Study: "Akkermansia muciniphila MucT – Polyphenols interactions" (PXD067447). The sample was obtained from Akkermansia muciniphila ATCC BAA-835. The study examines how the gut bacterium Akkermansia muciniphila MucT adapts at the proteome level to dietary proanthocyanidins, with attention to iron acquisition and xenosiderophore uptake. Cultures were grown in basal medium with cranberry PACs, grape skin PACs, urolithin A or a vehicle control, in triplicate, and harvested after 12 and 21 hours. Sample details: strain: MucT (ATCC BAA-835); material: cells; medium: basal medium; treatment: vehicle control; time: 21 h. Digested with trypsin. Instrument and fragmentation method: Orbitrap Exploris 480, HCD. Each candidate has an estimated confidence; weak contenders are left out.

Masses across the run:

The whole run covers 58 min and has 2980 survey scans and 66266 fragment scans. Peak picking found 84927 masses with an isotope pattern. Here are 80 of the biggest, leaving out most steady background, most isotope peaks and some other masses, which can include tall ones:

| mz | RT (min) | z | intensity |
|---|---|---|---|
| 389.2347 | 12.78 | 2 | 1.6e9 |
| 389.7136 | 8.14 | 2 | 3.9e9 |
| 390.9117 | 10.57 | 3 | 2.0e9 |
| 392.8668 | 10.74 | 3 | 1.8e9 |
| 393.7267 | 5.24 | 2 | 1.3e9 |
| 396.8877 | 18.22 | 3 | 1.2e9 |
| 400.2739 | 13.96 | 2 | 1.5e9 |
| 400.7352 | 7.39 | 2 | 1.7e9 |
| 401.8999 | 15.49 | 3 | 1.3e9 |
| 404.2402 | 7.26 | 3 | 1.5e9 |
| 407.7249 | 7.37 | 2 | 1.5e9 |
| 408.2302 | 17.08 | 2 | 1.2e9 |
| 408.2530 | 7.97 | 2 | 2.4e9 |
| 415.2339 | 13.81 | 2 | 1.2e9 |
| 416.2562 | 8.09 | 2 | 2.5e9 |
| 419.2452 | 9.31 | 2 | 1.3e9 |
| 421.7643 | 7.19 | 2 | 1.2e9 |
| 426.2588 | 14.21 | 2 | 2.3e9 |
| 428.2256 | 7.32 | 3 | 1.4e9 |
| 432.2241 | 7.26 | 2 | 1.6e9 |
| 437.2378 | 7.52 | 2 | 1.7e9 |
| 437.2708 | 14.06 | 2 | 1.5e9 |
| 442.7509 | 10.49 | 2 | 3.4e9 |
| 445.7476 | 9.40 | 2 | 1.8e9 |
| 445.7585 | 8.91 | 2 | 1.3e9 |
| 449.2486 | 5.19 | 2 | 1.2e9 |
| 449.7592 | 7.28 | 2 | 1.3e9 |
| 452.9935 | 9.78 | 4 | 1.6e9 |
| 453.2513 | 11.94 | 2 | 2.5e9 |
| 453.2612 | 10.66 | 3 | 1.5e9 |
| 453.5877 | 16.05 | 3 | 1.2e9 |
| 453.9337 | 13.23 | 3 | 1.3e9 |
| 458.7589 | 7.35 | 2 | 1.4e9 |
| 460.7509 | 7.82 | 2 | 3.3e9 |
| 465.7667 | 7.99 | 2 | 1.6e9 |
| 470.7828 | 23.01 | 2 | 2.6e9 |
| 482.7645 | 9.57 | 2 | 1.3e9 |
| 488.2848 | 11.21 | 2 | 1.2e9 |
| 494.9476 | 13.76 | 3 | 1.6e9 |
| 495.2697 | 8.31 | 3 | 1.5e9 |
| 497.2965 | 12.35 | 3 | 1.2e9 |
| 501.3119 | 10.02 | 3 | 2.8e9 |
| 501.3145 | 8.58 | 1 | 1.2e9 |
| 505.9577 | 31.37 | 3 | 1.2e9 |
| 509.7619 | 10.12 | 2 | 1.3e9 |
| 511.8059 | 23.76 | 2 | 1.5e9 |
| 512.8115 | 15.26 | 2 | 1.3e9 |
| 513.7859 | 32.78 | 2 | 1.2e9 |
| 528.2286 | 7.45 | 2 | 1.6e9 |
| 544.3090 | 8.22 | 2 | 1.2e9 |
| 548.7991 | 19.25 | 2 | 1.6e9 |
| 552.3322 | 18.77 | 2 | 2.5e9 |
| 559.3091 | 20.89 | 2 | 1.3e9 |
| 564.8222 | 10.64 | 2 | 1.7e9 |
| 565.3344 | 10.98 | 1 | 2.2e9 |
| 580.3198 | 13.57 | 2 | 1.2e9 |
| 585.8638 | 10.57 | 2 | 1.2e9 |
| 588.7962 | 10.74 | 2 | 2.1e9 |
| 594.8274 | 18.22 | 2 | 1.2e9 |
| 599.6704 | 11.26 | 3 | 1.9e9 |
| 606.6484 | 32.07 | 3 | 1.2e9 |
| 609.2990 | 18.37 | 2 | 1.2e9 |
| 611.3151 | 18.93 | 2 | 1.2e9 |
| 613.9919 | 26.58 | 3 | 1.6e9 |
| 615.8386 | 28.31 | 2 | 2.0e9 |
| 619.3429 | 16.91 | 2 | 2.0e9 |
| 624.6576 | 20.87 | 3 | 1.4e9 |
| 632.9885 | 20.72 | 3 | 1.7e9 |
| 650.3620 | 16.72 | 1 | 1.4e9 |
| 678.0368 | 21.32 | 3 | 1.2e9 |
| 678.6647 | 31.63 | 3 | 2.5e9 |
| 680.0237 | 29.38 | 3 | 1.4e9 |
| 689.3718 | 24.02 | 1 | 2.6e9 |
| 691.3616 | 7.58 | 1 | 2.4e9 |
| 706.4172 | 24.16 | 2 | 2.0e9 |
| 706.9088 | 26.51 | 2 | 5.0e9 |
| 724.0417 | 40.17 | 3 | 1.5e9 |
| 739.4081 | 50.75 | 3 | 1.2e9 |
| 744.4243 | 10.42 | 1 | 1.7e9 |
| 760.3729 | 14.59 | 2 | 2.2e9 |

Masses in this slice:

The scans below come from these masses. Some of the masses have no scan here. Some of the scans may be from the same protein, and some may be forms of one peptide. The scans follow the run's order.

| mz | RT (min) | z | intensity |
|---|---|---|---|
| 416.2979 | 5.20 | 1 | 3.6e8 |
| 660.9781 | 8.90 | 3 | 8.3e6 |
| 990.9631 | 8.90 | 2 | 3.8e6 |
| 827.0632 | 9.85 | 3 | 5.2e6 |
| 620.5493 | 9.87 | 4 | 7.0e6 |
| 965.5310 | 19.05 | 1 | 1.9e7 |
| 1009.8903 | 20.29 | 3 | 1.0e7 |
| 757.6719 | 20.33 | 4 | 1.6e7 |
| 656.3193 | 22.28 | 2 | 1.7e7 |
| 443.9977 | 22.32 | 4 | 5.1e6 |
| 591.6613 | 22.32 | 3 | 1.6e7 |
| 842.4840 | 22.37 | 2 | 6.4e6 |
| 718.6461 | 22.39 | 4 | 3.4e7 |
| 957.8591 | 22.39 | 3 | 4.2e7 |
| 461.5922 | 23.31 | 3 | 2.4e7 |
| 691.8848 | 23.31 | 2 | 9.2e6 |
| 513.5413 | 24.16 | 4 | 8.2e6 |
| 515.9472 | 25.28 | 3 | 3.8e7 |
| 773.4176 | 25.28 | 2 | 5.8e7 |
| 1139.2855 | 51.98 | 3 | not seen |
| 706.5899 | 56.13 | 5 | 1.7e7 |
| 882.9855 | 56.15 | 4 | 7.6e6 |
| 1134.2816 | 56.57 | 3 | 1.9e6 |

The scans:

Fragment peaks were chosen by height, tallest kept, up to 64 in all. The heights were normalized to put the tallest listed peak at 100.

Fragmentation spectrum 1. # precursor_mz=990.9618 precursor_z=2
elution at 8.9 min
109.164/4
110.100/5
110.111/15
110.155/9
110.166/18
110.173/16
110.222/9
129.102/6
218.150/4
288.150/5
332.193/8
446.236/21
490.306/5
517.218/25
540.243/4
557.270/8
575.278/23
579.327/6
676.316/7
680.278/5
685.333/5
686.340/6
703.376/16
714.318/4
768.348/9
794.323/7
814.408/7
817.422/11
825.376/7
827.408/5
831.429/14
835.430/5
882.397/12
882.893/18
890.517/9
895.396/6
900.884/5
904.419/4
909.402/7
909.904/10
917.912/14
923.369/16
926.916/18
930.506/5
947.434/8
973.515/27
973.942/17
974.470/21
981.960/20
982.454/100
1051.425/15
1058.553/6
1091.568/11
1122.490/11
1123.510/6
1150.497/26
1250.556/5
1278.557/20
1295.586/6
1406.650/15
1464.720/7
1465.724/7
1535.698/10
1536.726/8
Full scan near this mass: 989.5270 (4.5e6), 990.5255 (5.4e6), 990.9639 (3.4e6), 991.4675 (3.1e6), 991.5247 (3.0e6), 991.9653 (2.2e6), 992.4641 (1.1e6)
Candidate sequences:
1. MRNDYNEQVQKENNAK, probability 99%
Source protein: Serine/threonine protein kinase (Amuc_0196, B2UM91)
Ions assigned: 982.454 [precursor-NH3^2] | 1150.497 [b9] | 517.218 [b4] | 575.278 [y5] | 446.236 [y4] | 981.960 [precursor-H2O^2] | 1278.557 [b10] | 882.893 [b14^2 iso1] | 923.369 [b7] | 703.376 [y6] | 1051.425 [b8] | 1406.650 [b11] | 917.912 [b15^2] | 831.429 [y7] | 882.397 [b14^2] | 1535.698 [b12] | 909.904 [b15-NH3^2 iso1] | 768.348 [b12^2] | 332.193 [y3] | 557.270 [y5-H2O] | 909.402 [b15-NH3^2] | 814.408 [y7-NH3] | 825.376 [b13^2] | 794.323 [b6] | 1465.724 [y12 iso1] | 1464.720 [y12] | 129.102 [y1-H2O] | 686.340 [y6-NH3] | 1058.553 [y9] | 930.506 [y8] | 680.278 [b5] | 288.150 [b2] | 1250.556 [a10] | 218.150 [y2]

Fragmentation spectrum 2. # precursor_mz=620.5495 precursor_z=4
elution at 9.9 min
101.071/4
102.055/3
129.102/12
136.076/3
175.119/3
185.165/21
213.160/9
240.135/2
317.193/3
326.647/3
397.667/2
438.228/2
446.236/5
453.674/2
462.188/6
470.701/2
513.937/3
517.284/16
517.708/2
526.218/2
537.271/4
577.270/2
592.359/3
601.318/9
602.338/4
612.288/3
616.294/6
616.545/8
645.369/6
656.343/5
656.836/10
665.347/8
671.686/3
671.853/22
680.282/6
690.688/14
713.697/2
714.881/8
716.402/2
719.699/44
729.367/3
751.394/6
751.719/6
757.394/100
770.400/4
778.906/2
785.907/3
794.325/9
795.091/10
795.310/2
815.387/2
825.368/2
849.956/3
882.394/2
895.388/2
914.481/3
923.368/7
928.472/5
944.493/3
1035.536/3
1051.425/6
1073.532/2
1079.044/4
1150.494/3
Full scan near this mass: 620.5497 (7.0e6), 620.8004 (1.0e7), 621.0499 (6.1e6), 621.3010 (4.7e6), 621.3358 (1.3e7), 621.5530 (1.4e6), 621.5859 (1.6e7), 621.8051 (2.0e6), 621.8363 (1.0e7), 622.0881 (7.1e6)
Compared with scan 1, the neutral mass is about 498.26 Da heavier. The peaks in common include scan 1's b5, b6, b7, b8, b9, b13^2 and b14^2. Shifted by that mass: that scan's y2 to 716.402 (y7 here), y4 to 944.493 (y9 here), y5 to 1073.532 (y10 here).
Candidate sequences:
1. MRNDYNEQVQKENNAKAEAAR, probability 99%
Source protein: Serine/threonine protein kinase (Amuc_0196, B2UM91)
Ions assigned: 656.836 [y12-NH3^2] | 601.318 [y11^2] | 794.325 [b6] | 714.881 [y13^2] | 616.545 [precursor-NH3^4 iso1] | 665.347 [y12^2] | 923.368 [b7] | 680.282 [b5] | 616.294 [precursor-NH3^4] | 1051.425 [b8] | 645.369 [y6] | 462.188 [b7^2] | 446.236 [y4] | 656.343 [y12-H2O^2] | 537.271 [y10^2] | 101.071 [imm. Q] | 770.400 [y14-NH3^2] | 136.076 [imm. Y] | 102.055 [imm. E] | 1150.494 [b9] | 317.193 [y3] | 175.119 [y1] | 944.493 [y9] | 716.402 [y7] | 778.906 [y14^2] | 1073.532 [y10] | 882.394 [b14^2] | 526.218 [b8^2] | 453.674 [b7-NH3^2] | 825.368 [b13^2] | 517.708 [b8-NH3^2] | 397.667 [b6^2]

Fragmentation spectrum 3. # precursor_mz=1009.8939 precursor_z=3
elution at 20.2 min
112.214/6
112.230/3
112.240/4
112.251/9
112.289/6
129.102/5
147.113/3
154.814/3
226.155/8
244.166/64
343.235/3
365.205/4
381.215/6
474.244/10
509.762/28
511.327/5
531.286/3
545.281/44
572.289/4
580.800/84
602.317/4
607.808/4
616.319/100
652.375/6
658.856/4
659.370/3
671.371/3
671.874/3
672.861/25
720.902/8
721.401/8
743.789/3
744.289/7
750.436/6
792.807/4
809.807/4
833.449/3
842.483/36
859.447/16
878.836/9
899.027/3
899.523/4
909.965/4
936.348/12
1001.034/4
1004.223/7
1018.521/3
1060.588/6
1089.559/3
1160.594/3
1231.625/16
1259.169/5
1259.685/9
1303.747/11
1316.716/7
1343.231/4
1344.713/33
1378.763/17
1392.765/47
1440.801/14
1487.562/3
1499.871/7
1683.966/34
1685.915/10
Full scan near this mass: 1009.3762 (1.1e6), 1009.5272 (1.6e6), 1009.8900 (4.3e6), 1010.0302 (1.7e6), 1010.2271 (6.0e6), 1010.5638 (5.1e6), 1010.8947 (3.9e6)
Candidate sequences:
1. RHAPATAQNAAAAIPSPVPATRPAQAPAVPK, probability 99%
Source protein: Serine/threonine protein kinase (Amuc_0196, B2UM91)
Ions assigned: 616.319 [b13^2] | 580.800 [b12^2] | 244.166 [y2] | 1392.765 [b29^2] | 545.281 [b11^2] | 842.483 [y17^2] | 1683.966 [y17] | 1344.713 [b14] | 509.762 [b10^2] | 672.861 [b14^2] | 1231.625 [b13] | 1303.747 [y13] | 474.244 [b9^2] | 226.155 [y2-H2O] | 1316.716 [a14] | 1004.223 [precursor-NH3^3] | 1499.871 [y15] | 750.436 [y15^2] | 381.215 [PSPV internal] | 652.375 [y13^2] | 511.327 [y5] | 1259.169 [b26^2] | 129.102 [y1-H2O] | 899.523 [y18^2 iso1] | 1343.231 [b28^2] | 572.289 [b12-NH3^2] | 365.205 [b3] | 607.808 [b13-NH3^2] | 147.113 [y1] | 1160.594 [b12] | 343.235 [y3] | 899.027 [y18^2] | 1018.521 [b10] | 1089.559 [b11]

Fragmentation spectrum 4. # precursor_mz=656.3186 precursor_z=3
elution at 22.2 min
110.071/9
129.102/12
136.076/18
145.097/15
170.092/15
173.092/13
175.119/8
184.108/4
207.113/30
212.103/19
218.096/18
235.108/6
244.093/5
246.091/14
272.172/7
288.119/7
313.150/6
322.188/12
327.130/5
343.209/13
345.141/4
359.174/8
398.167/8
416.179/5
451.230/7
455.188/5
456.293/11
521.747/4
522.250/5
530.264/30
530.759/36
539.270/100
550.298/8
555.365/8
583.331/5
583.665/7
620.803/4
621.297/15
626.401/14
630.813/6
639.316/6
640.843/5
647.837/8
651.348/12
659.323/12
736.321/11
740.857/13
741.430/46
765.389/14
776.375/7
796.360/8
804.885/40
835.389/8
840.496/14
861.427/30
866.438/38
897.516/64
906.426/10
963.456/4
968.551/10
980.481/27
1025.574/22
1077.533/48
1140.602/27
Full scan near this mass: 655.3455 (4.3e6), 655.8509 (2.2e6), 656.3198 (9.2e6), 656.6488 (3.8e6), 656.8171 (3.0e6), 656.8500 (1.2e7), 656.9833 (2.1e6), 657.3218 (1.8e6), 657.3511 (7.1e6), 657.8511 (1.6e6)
Candidate sequences:
1. NMLGAYGPEKAVDGNTSSR, probability 99%
Source protein: Serine/threonine protein kinase (Amuc_0196, B2UM91)
Ions assigned: 804.885 [y16^2] | 861.427 [y17^2] | 136.076 [imm. Y] | 218.096 [a2] | 621.297 [y6] | 246.091 [b2] | 740.857 [y14^2] | 659.323 [y13^2] | 736.321 [y7] | 906.426 [y9] | 175.119 [y1] | 835.389 [y8] | 359.174 [b3] | 776.375 [y15^2] | 630.813 [y12^2] | 522.250 [b10-H2O^2]
Likely co-fragmented peptide: TADGAGVDAVIAPR [z=2] - 173.092 [b2] | 272.172 [y2] | 288.119 [b3] | 343.209 [y3] | 345.141 [b4] | 416.179 [b5] | 456.293 [y4] | 555.365 [y5] | 626.401 [y6] | 741.430 [y7] | 840.496 [y8] | 897.516 [y9] | 968.551 [y10] | 1025.574 [y11] | 1140.602 [y12]

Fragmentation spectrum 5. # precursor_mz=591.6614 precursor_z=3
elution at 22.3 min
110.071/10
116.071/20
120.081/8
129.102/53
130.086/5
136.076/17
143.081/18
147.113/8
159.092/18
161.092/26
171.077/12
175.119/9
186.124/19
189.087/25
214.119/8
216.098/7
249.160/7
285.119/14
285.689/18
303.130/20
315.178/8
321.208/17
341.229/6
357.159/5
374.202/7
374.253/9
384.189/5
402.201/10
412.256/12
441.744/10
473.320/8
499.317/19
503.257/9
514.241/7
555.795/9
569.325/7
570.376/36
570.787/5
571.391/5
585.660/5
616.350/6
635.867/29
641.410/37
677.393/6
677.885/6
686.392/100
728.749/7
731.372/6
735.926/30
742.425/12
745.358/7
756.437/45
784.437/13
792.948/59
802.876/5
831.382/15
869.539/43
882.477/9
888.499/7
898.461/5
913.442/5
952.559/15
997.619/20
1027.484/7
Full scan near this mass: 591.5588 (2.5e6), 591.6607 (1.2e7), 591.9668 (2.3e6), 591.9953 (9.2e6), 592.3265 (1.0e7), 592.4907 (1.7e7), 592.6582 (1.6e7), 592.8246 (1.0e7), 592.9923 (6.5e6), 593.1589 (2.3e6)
Candidate sequences:
1. STNVTSWKLDAPVKAR, probability 99%
Source protein: Serine/threonine protein kinase (Amuc_0196, B2UM91)
Ions assigned: 686.392 [y12^2] | 792.948 [y14^2] | 756.437 [y7] | 641.410 [y6] | 570.376 [y5] | 735.926 [y13^2] | 635.867 [y11^2] | 161.092 [a2] | 189.087 [b2] | 303.130 [b3] | 997.619 [y9] | 499.317 [y9^2] | 186.124 [NV-CO internal] | 285.689 [y5^2] | 159.092 [imm. W] | 321.208 [y6^2] | 285.119 [b3-H2O] | 784.437 [y14-NH3^2] | 171.077 [b2-H2O] | 402.201 [b4] | 175.119 [y1] | 374.253 [y3] | 214.119 [NV internal] | 473.320 [y4] | 374.202 [a4] | 216.098 [TN internal] | 677.885 [y12-NH3^2] | 677.393 [y12-H2O^2] | 384.189 [b4-H2O] | 585.660 [precursor-H2O^3]

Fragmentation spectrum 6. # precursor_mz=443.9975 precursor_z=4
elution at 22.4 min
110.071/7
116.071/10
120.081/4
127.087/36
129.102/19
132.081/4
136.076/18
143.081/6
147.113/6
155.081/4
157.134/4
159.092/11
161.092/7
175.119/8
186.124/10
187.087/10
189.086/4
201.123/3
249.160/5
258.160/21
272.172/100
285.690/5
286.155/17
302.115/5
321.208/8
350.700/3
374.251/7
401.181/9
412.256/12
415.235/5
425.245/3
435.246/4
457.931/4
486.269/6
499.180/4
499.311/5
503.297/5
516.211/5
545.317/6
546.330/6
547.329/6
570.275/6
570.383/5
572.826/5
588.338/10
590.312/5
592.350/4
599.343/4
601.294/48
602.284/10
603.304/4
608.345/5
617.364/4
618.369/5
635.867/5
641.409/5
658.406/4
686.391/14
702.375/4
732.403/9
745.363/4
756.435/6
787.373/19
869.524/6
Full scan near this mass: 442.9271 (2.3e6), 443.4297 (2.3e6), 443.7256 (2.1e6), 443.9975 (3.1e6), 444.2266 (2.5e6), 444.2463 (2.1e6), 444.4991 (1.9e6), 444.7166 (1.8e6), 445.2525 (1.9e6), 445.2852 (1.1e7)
Same neutral mass as scan 5, in a different charge state and at about the same time. The peaks in common include that scan's y3, y5^2, y6, y6^2, y7, y9^2, y11^2 and y12^2.
Candidate sequences:
1. STNVTSWKLDAPVKAR, probability 99%
Source protein: Serine/threonine protein kinase (Amuc_0196, B2UM91)
Ions assigned: 686.391 [y12^2] | 159.092 [imm. W] | 175.119 [y1] | 321.208 [y6^2] | 161.092 [a2] | 374.251 [y3] | 869.524 [y8] | 756.435 [y7] | 641.409 [y6] | 285.690 [y5^2] | 635.867 [y11^2] | 499.311 [y9^2] | 189.086 [b2] | 592.350 [y10^2] | 457.931 [y12^3]
Likely co-fragmented peptide: VWDVDPR [z=2] - 272.172 [y2] | 286.155 [b2] | 401.181 [b3] | 486.269 [y4] | 601.294 [y5] | 787.373 [y6]

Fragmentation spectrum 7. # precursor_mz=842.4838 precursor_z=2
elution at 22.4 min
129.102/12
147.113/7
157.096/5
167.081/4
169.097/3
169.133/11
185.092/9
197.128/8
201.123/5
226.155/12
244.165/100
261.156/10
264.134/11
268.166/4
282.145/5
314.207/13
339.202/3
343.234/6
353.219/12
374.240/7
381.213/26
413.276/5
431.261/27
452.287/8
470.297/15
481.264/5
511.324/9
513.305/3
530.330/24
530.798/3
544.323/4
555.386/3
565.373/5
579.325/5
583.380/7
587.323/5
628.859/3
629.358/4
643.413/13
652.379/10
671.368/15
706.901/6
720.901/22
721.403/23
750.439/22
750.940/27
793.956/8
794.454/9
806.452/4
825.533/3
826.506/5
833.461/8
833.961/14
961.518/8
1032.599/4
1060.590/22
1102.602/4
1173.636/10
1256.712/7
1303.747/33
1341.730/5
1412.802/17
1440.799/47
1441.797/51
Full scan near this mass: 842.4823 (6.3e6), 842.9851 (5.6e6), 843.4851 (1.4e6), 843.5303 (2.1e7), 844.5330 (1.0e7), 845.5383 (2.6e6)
Relative to scan 3, the neutral mass is about 1343.71 Da lighter. Recurring here: scan 3's y1, y2, y3, y5, y13, y13^2 and y15^2. Moved by the same mass, divided by the ion's charge: scan 3's b26^2 to 587.323 (b12^2 here), b28^2 to 671.368 (b14^2 here), b29^2 to 720.901 (b15^2 here).
Candidate sequences:
1. PSPVPATRPAQAPAVPK, probability 99%
Source protein: Serine/threonine protein kinase (Amuc_0196, B2UM91)
Ions assigned: 244.165 [y2] | 1441.797 [b15 iso1] | 1440.799 [b15] | 1303.747 [y13] | 750.940 [y15^2 iso1] | 381.213 [b4] | 721.403 [b15^2 iso1] | 720.901 [b15^2] | 750.439 [y15^2] | 1412.802 [a15] | 671.368 [b14^2] | 833.961 [precursor-NH3^2] | 353.219 [a4] | 129.102 [y1-H2O] | 226.155 [y2-H2O] | 264.134 [b3-H2O] | 169.133 [PV-CO internal] | 1173.636 [b12] | 652.379 [y13^2] | 185.092 [b2] | 794.454 [y16^2 iso1] | 511.324 [y5] | 197.128 [PV internal] | 793.956 [y16^2] | 147.113 [y1] | 343.234 [y3] | 1341.730 [b14] | 157.096 [a2] | 587.323 [b12^2] | 282.145 [b3] | 167.081 [b2-H2O] | 806.452 [b8] | 268.166 [VPA internal] | 1102.602 [b11] | 339.202 [APAV internal] | 169.097 [PA internal]

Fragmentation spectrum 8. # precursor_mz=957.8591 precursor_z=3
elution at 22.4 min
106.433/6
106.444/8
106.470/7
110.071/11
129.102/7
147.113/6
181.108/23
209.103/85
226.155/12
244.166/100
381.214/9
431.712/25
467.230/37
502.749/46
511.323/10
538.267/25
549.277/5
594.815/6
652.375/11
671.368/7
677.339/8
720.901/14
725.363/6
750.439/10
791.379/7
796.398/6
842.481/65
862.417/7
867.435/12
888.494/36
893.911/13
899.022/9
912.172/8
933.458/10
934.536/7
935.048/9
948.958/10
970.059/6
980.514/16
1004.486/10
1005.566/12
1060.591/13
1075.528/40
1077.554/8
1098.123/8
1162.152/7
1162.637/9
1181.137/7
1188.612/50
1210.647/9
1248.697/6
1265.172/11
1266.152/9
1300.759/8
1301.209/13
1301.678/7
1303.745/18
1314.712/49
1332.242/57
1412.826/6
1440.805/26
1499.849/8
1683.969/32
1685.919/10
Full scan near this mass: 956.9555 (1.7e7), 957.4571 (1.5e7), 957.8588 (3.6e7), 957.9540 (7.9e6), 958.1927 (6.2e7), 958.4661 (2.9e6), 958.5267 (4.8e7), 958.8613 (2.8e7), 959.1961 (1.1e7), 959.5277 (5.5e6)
Against scan 3, this peptide measures about 156.10 Da lighter. Shared peaks include that scan's y5, y13, y13^2, y15, y15^2, y17, y17^2 and y18^2. Shifted by that mass, divided by the ion's charge: scan 3's b3 to 209.103 (b2 here), b10 to 862.417 (b9 here), b10^2 to 431.712 (b9^2 here), b11 to 933.458 (b10 here), b11^2 to 467.230 (b10^2 here).
Candidate sequences:
1. HAPATAQNAAAAIPSPVPATRPAQAPAVPK, probability 99%
Source protein: Serine/threonine protein kinase (Amuc_0196, B2UM91)
Ions assigned: 244.166 [y2] | 209.103 [b2] | 842.481 [y17^2] | 1332.242 [y28^2] | 1188.612 [b13] | 1314.712 [b28^2] | 502.749 [b11^2] | 1075.528 [b12] | 467.230 [b10^2] | 888.494 [y28^3] | 1683.969 [y17] | 431.712 [b9^2] | 538.267 [b12^2] | 181.108 [a2] | 1303.745 [y13] | 1005.566 [y21^2] | 226.155 [y2-H2O] | 110.071 [imm. H] | 652.375 [y13^2] | 1265.172 [b27^2] | 511.323 [y5] | 1004.486 [b11] | 933.458 [b10] | 750.439 [y15^2] | 899.022 [y18^2] | 381.214 [PSPV internal] | 1499.849 [y15] | 1098.123 [y23^2] | 912.172 [y29^3] | 677.339 [b7] | 862.417 [b9] | 1162.152 [y24^2] | 934.536 [y19^2] | 791.379 [b8] | 129.102 [y1-H2O] | 1181.137 [b25^2] | 594.815 [b13^2] | 970.059 [y20^2] | 147.113 [y1] | 549.277 [b6]

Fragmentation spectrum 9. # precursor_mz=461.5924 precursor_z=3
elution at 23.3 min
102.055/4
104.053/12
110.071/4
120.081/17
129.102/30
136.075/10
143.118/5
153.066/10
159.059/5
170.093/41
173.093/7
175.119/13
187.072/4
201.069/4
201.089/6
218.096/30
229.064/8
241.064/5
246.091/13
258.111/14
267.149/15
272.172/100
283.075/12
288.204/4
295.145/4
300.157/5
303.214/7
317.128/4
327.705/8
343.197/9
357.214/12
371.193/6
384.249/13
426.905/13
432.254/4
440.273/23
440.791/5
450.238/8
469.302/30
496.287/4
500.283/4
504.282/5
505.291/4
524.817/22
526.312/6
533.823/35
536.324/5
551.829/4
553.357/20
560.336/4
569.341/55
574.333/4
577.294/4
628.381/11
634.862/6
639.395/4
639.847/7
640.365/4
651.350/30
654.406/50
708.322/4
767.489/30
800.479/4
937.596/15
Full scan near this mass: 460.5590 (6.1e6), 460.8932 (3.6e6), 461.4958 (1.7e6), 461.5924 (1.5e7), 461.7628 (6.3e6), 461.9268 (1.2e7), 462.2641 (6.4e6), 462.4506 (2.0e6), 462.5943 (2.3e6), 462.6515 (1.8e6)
Candidate sequences:
1. NMAEGLLTLHRK, probability 99%
Source protein: Serine/threonine protein kinase (Amuc_0196, B2UM91)
Ions assigned: 569.341 [y10^2] | 654.406 [y5] | 533.823 [y9^2] | 469.302 [y8^2] | 767.489 [y6] | 129.102 [y1-H2O] | 218.096 [a2] | 440.273 [y3] | 524.817 [y9-H2O^2] | 553.357 [y4] | 937.596 [y8] | 258.111 [AEG internal] | 246.091 [b2] | 384.249 [y6^2] | 104.053 [imm. M] | 229.064 [b2-NH3] | 327.705 [y5^2] | 173.093 [AE-CO internal] | 303.214 [y2] | 201.089 [AE internal] | 634.862 [y11^2] | 371.193 [AEGL internal] | 440.791 [y7^2] | 300.157 [EGL internal] | 110.071 [imm. H] | 560.336 [y10-H2O^2] | 317.128 [b3] | 187.072 [EG internal] | 102.055 [imm. E]
Likely co-fragmented peptide: FFKLDPR [z=2] - 175.119 [y1] | 272.172 [y2] | 295.145 [b2] | 500.283 [y4] | 536.324 [b4] | 628.381 [y5] | 651.350 [b5]

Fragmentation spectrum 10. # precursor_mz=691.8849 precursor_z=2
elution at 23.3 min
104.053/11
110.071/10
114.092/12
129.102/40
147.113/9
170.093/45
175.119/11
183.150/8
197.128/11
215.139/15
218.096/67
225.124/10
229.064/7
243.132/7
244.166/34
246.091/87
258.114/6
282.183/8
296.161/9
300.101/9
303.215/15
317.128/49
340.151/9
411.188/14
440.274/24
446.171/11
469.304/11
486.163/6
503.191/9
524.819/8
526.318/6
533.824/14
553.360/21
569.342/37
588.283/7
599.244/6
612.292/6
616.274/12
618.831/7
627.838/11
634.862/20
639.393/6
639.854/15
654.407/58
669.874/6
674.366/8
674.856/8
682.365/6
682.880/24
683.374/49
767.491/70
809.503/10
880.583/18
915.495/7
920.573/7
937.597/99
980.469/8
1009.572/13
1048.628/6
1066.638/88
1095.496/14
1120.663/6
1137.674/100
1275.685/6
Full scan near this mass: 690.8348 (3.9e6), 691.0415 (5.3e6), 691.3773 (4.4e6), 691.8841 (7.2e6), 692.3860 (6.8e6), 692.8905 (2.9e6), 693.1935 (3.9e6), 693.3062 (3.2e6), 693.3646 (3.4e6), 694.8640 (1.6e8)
Same neutral mass as scan 9, in a different charge state and at about the same time. Shared peaks include that scan's y4, y5, y6, y8, y8^2, y9^2, y10^2 and y11^2.
Candidate sequences:
1. NMAEGLLTLHRK, probability 99%
Source protein: Serine/threonine protein kinase (Amuc_0196, B2UM91)
Ions assigned: 1137.674 [y10] | 937.597 [y8] | 1066.638 [y9] | 246.091 [b2] | 767.491 [y6] | 218.096 [a2] | 654.407 [y5] | 317.128 [b3] | 683.374 [precursor-NH3^2] | 129.102 [y1-H2O] | 569.342 [y10^2] | 682.880 [precursor-H2O^2] | 440.274 [y3] | 553.360 [y4] | 634.862 [y11^2] | 880.583 [y7] | 303.215 [y2] | 215.139 [LT internal] | 533.824 [y9^2] | 616.274 [b6] | 469.304 [y8^2] | 197.128 [LT-H2O internal] | 446.171 [b4] | 104.053 [imm. M] | 110.071 [imm. H] | 300.101 [b3-NH3] | 503.191 [b5] | 147.113 [y1] | 524.819 [y9-H2O^2] | 920.573 [y8-NH3] | 618.831 [b11^2] | 229.064 [b2-NH3] | 588.283 [a6] | 1048.628 [y9-H2O] | 599.244 [b6-NH3] | 486.163 [b5-NH3]

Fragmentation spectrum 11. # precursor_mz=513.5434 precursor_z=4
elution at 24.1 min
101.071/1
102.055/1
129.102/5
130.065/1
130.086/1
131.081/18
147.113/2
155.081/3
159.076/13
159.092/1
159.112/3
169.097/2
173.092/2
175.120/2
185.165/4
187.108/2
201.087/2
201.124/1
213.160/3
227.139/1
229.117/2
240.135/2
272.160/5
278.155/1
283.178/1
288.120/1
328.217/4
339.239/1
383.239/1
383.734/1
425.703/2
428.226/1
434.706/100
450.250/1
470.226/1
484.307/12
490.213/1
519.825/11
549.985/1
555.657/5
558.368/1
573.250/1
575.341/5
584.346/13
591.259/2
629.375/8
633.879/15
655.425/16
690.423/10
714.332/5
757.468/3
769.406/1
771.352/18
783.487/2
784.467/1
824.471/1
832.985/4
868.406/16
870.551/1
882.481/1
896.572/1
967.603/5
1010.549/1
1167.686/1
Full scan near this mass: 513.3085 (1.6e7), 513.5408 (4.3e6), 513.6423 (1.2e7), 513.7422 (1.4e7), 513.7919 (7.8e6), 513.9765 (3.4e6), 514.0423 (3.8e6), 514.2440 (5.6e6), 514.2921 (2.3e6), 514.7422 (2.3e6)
Candidate sequences:
1. VSAEPGKVNWSLQPGVKVR, probability 90%
Source protein: Serine/threonine protein kinase (Amuc_0196, B2UM91)
Ions assigned: 655.425 [y6] | 555.657 [y15^3] | 832.985 [y15^2] | 328.217 [y6^2] | 159.112 [a2] | 783.487 [y7] | 187.108 [b2] | 169.097 [b2-H2O] | 240.135 [b3-H2O] | 175.120 [y1] | 102.055 [imm. E] | 101.071 [imm. Q] | 558.368 [y5] | 882.481 [b9] | 784.467 [y14^2] | 383.734 [y7-NH3^2] | 824.471 [y15-NH3^2] | 159.092 [imm. W] | 896.572 [y8]

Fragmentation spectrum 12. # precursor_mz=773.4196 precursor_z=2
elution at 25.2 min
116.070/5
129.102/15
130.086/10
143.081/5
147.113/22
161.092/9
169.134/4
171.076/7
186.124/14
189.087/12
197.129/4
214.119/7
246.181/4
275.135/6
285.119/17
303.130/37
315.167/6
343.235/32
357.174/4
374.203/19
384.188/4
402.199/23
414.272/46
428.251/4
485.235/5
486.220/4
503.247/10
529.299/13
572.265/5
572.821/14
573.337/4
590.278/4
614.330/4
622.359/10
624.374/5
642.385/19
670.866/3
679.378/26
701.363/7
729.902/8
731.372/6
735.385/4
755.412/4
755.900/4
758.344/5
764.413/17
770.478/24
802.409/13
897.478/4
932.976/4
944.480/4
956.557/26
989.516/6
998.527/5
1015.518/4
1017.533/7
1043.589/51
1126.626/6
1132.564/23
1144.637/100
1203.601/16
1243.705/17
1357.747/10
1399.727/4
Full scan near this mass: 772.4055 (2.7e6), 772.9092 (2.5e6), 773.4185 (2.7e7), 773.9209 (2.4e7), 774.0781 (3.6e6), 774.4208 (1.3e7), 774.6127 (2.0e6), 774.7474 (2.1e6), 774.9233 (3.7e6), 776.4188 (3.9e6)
Compared with scan 6, the neutral mass is about 227.14 Da lighter. The peaks in common include scan 6's b2. Shifted by that mass, divided by the ion's charge: scan 6's y3 to 147.113 (y1 here), y6 to 414.272 (y4 here), y7 to 529.299 (y5 here), y8 to 642.385 (y6 here), y12^2 to 572.821 (y10^2 here).
Candidate sequences:
1. STNVTSWKLDAPVK, probability 99%
Source protein: Serine/threonine protein kinase (Amuc_0196, B2UM91)
Ions assigned: 1144.637 [y10] | 1043.589 [y9] | 414.272 [y4] | 303.130 [b3] | 343.235 [y3] | 679.378 [y12^2] | 956.557 [y8] | 770.478 [y7] | 1132.564 [b10] | 402.199 [b4] | 147.113 [y1] | 642.385 [y6] | 374.203 [a4] | 764.413 [precursor-H2O^2] | 285.119 [b3-H2O] | 1243.705 [y11] | 1203.601 [b11] | 129.102 [y1-H2O] | 572.821 [y10^2] | 186.124 [NV-CO internal] | 529.299 [y5] | 189.087 [b2] | 503.247 [b5] | 622.359 [y11^2] | 1357.747 [y12] | 130.086 [y1-NH3] | 161.092 [a2] | 729.902 [y13^2] | 171.076 [b2-H2O] | 1017.533 [b9] | 214.119 [NV internal] | 275.135 [a3] | 315.167 [TNV internal] | 1126.626 [y10-H2O] | 758.344 [b7-H2O] | 572.265 [b6-H2O] | 485.235 [b5-H2O] | 624.374 [y6-H2O] | 428.251 [KLDA internal] | 590.278 [b6] | 384.188 [b4-H2O] | 246.181 [y2] | 169.134 [PV-CO internal] | 1399.727 [b13] | 197.129 [PV internal] | 486.220 [b5-NH3] | 670.866 [y12-NH3^2]

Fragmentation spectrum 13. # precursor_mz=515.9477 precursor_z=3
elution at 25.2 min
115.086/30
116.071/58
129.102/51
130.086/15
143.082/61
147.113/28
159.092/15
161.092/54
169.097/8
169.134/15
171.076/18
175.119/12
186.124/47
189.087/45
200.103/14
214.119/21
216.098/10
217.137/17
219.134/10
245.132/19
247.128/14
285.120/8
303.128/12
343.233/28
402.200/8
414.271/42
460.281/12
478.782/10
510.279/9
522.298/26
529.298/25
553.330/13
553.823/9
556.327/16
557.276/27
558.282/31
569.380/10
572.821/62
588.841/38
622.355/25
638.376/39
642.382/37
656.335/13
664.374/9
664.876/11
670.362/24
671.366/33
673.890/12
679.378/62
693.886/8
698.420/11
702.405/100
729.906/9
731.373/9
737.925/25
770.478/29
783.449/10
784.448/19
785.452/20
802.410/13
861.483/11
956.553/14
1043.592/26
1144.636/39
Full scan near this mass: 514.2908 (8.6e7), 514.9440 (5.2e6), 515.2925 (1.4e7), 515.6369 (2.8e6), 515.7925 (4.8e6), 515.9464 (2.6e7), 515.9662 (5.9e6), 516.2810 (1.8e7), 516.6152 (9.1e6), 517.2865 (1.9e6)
Same neutral mass as scan 12, at another charge and at about the same time. The peaks in common include that scan's y7, y8, y9, y10, y10^2, y11^2, y12^2 and y13^2.
Candidate sequences:
1. STNVTSWKLDAPVK, probability 99%
Source protein: Serine/threonine protein kinase (Amuc_0196, B2UM91)
Ions assigned: 572.821 [y10^2] | 679.378 [y12^2] | 161.092 [a2] | 129.102 [y1-H2O] | 186.124 [NV-CO internal] | 189.087 [b2] | 414.271 [y4] | 1144.636 [y10] | 642.382 [y6] | 770.478 [y7] | 343.233 [y3] | 147.113 [y1] | 1043.592 [y9] | 522.298 [y9^2] | 622.355 [y11^2] | 529.298 [y5] | 214.119 [NV internal] | 171.076 [b2-H2O] | 159.092 [imm. W] | 130.086 [y1-NH3] | 956.553 [y8] | 303.128 [b3] | 478.782 [y8^2] | 216.098 [TN internal] | 729.906 [y13^2] | 169.097 [AP internal] | 285.120 [b3-H2O] | 402.200 [b4]

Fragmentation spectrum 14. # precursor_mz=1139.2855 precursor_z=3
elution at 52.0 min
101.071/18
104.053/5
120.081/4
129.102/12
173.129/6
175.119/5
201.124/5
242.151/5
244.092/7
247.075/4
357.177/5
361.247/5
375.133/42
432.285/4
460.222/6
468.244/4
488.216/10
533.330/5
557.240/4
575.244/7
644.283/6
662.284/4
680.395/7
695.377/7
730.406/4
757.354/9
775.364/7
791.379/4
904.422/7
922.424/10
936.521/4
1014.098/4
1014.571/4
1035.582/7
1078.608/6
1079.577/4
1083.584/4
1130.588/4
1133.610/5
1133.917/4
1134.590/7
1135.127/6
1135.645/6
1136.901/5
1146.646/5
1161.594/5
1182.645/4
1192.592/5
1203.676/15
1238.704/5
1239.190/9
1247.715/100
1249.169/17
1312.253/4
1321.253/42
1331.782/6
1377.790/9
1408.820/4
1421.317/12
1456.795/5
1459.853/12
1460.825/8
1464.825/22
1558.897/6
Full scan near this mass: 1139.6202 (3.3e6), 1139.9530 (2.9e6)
Candidate sequences:
1. MDQISSLFPQLENIQLVGAKGPQQIFTATLK, probability 99%
Source protein: Serine/threonine protein kinase (Amuc_0196, B2UM91)
Ions assigned: 1247.715 [y23^2] | 375.133 [b3] | 1321.253 [y24^2] | 1464.825 [y27^2] | 101.071 [imm. Q] | 1203.676 [y11] | 1459.853 [y14] | 1421.317 [y26^2] | 129.102 [y1-H2O] | 488.216 [b4] | 922.424 [b8] | 1377.790 [y25^2] | 757.354 [b7-H2O] | 1239.190 [y23-NH3^2] | 244.092 [DQ internal] | 904.422 [b8-H2O] | 680.395 [y6] | 775.364 [b7] | 575.244 [b5] | 695.377 [PQLENI internal] | 173.129 [IS-CO internal] | 460.222 [a4] | 1331.782 [y12] | 644.283 [b6-H2O] | 1558.897 [y15] | 1078.608 [y20^2] | 533.330 [y5] | 1133.610 [precursor-NH3^3] | 104.053 [imm. M] | 201.124 [IS internal] | 361.247 [y3] | 1146.646 [y10] | 1238.704 [y23-H2O^2] | 242.151 [QI internal] | 357.177 [DQI internal] | 1014.571 [y28^3] | 662.284 [b6] | 120.081 [imm. F] | 730.406 [y14^2] | 557.240 [b5-H2O] | 432.285 [y4] | 1014.098 [y19^2] | 1312.253 [y24-H2O^2] | 468.244 [PQLE internal] | 247.075 [b2]

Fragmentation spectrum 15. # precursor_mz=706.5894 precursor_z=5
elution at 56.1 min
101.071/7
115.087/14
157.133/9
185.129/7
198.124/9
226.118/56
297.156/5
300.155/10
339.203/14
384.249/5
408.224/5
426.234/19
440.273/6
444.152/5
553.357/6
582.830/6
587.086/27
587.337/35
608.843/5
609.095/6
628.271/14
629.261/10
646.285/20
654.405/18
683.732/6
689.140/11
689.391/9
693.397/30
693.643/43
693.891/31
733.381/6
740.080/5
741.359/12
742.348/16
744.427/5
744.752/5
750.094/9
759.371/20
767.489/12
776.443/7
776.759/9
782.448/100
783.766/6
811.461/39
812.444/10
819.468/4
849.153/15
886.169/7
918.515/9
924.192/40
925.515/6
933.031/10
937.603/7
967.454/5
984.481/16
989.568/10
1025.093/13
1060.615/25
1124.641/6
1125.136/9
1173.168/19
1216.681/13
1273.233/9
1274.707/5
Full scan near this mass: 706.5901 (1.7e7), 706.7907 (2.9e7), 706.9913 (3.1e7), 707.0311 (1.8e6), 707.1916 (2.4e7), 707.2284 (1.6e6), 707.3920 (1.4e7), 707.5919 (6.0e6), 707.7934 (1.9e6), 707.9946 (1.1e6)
Compared with scan 9, this peptide measures about 2146.16 Da heavier. Recurring here: that scan's y3, y4, y5, y6, y6^2 and y8.
Candidate sequences:
1. LADMNTLPQISPQAALNLVRNMAEGLLTLHRK, probability 99%
Source protein: Serine/threonine protein kinase (Amuc_0196, B2UM91)
Ions assigned: 782.448 [y21^3] | 226.118 [PQ internal] | 924.192 [y25^3] | 811.461 [y22^3] | 1060.615 [y19^2] | 759.371 [b7] | 646.285 [b6] | 1173.168 [y21^2] | 426.234 [NTLP internal] | 654.405 [y5] | 984.481 [b9] | 742.348 [b7-NH3] | 849.153 [y23^3] | 628.271 [b6-H2O] | 339.203 [LPQ internal] | 1216.681 [y22^2] | 1025.093 [y18^2] | 741.359 [b7-H2O] | 767.489 [y6] | 629.261 [b6-NH3] | 300.155 [b3] | 933.031 [y16^2] | 989.568 [y17^2] | 1125.136 [y20^2 iso1] | 750.094 [y20^3] | 157.133 [a2] | 1273.233 [y23^2] | 198.124 [PQ-CO internal] | 185.129 [b2] | 937.603 [y8] | 101.071 [imm. Q] | 440.273 [y3] | 1124.641 [y20^2] | 553.357 [y4] | 683.732 [y18^3] | 297.156 [PQA internal] | 967.454 [b9-NH3] | 384.249 [y6^2] | 819.468 [y14^2]

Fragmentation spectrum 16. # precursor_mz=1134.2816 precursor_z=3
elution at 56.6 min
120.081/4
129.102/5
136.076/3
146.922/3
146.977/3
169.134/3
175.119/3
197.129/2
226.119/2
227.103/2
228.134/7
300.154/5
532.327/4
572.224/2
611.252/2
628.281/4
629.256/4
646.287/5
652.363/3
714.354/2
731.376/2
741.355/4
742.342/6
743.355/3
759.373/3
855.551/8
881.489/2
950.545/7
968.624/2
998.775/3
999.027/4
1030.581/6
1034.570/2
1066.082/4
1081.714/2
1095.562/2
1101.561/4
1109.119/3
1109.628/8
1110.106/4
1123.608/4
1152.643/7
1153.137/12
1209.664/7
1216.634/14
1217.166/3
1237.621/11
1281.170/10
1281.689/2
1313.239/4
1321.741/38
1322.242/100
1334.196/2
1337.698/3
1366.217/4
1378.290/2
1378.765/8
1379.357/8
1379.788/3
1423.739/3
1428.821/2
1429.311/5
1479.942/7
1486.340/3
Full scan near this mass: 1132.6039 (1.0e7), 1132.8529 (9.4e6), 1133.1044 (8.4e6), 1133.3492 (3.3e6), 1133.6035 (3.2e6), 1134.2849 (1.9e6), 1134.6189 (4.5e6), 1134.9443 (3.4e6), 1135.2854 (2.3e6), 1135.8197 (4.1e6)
Against scan 15, this peptide measures about 128.09 Da lighter. Recurring here: scan 15's b3, b6 and b7. Shifted by that mass, divided by the ion's charge: scan 15's y21^2 to 1109.119 (y20^2 here), y22^2 to 1152.643 (y21^2 here).
Candidate sequences:
1. LADMNTLPQISPQAALNLVRNMAEGLLTLHR, probability 60%
Source protein: Serine/threonine protein kinase (Amuc_0196, B2UM91), if the peptide is right
Ions assigned: 1322.242 [y24^2 iso1] | 1321.741 [y24^2] | 1153.137 [y21^2 iso1] | 1237.621 [y11-NH3] | 1152.643 [y21^2] | 742.342 [b7-NH3] | 300.154 [b3] | 1429.311 [y26^2 iso1] | 646.287 [b6] | 628.281 [b6-H2O] | 629.256 [b6-NH3] | 741.355 [b7-H2O] | 1313.239 [y24-NH3^2] | 1123.608 [y10-NH3] | 759.373 [b7] | 175.119 [y1] | 1109.119 [y20^2] | 1428.821 [y26^2] | 731.376 [a7] | 1378.290 [y25^2] | 1034.570 [y28^3]

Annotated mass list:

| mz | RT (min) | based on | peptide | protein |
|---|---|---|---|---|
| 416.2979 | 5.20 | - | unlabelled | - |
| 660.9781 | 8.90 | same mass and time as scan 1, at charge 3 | MRNDYNEQVQKENNAK | Serine/threonine protein kinase (B2UM91) |
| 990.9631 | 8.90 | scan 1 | MRNDYNEQVQKENNAK | Serine/threonine protein kinase (B2UM91) |
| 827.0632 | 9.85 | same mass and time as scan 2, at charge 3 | MRNDYNEQVQKENNAKAEAAR | Serine/threonine protein kinase (B2UM91) |
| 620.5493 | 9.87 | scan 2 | MRNDYNEQVQKENNAKAEAAR | Serine/threonine protein kinase (B2UM91) |
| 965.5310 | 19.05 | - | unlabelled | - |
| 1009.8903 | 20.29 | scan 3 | RHAPATAQNAAAAIPSPVPATRPAQAPAVPK | Serine/threonine protein kinase (B2UM91) |
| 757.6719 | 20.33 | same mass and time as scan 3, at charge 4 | RHAPATAQNAAAAIPSPVPATRPAQAPAVPK | Serine/threonine protein kinase (B2UM91) |
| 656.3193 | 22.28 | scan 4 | NMLGAYGPEKAVDGNTSSR | Serine/threonine protein kinase (B2UM91) |
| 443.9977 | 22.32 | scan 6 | STNVTSWKLDAPVKAR | Serine/threonine protein kinase (B2UM91) |
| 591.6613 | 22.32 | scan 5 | STNVTSWKLDAPVKAR | Serine/threonine protein kinase (B2UM91) |
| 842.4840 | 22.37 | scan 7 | PSPVPATRPAQAPAVPK | Serine/threonine protein kinase (B2UM91) |
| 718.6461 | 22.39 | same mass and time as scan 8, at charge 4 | HAPATAQNAAAAIPSPVPATRPAQAPAVPK | Serine/threonine protein kinase (B2UM91) |
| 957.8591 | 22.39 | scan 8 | HAPATAQNAAAAIPSPVPATRPAQAPAVPK | Serine/threonine protein kinase (B2UM91) |
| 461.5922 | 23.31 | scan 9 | NMAEGLLTLHRK | Serine/threonine protein kinase (B2UM91) |
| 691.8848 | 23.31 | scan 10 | NMAEGLLTLHRK | Serine/threonine protein kinase (B2UM91) |
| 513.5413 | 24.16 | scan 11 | VSAEPGKVNWSLQPGVKVR | Serine/threonine protein kinase (B2UM91) |
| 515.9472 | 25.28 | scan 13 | STNVTSWKLDAPVK | Serine/threonine protein kinase (B2UM91) |
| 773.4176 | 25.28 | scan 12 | STNVTSWKLDAPVK | Serine/threonine protein kinase (B2UM91) |
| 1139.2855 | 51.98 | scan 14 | MDQISSLFPQLENIQLVGAKGPQQIFTATLK | Serine/threonine protein kinase (B2UM91) |
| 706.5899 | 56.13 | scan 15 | LADMNTLPQISPQAALNLVRNMAEGLLTLHRK | Serine/threonine protein kinase (B2UM91) |
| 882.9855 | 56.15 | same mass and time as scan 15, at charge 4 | LADMNTLPQISPQAALNLVRNMAEGLLTLHRK | Serine/threonine protein kinase (B2UM91) |
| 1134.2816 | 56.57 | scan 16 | LADMNTLPQISPQAALNLVRNMAEGLLTLHR (uncertain) | Serine/threonine protein kinase (B2UM91), if the peptide is right |

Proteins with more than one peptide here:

- Scans 1, 2, 3, 4, 5, 6, 7, 8, 9, 10, 11, 12, 13, 14 and 15: 12 peptides of Serine/threonine protein kinase (Amuc_0196, B2UM91). These scans cover residues 9-39, 104-135, 318-338, 346-395, 401-419 and 495-510 of its 547 residues. Scan 16 may belong here too.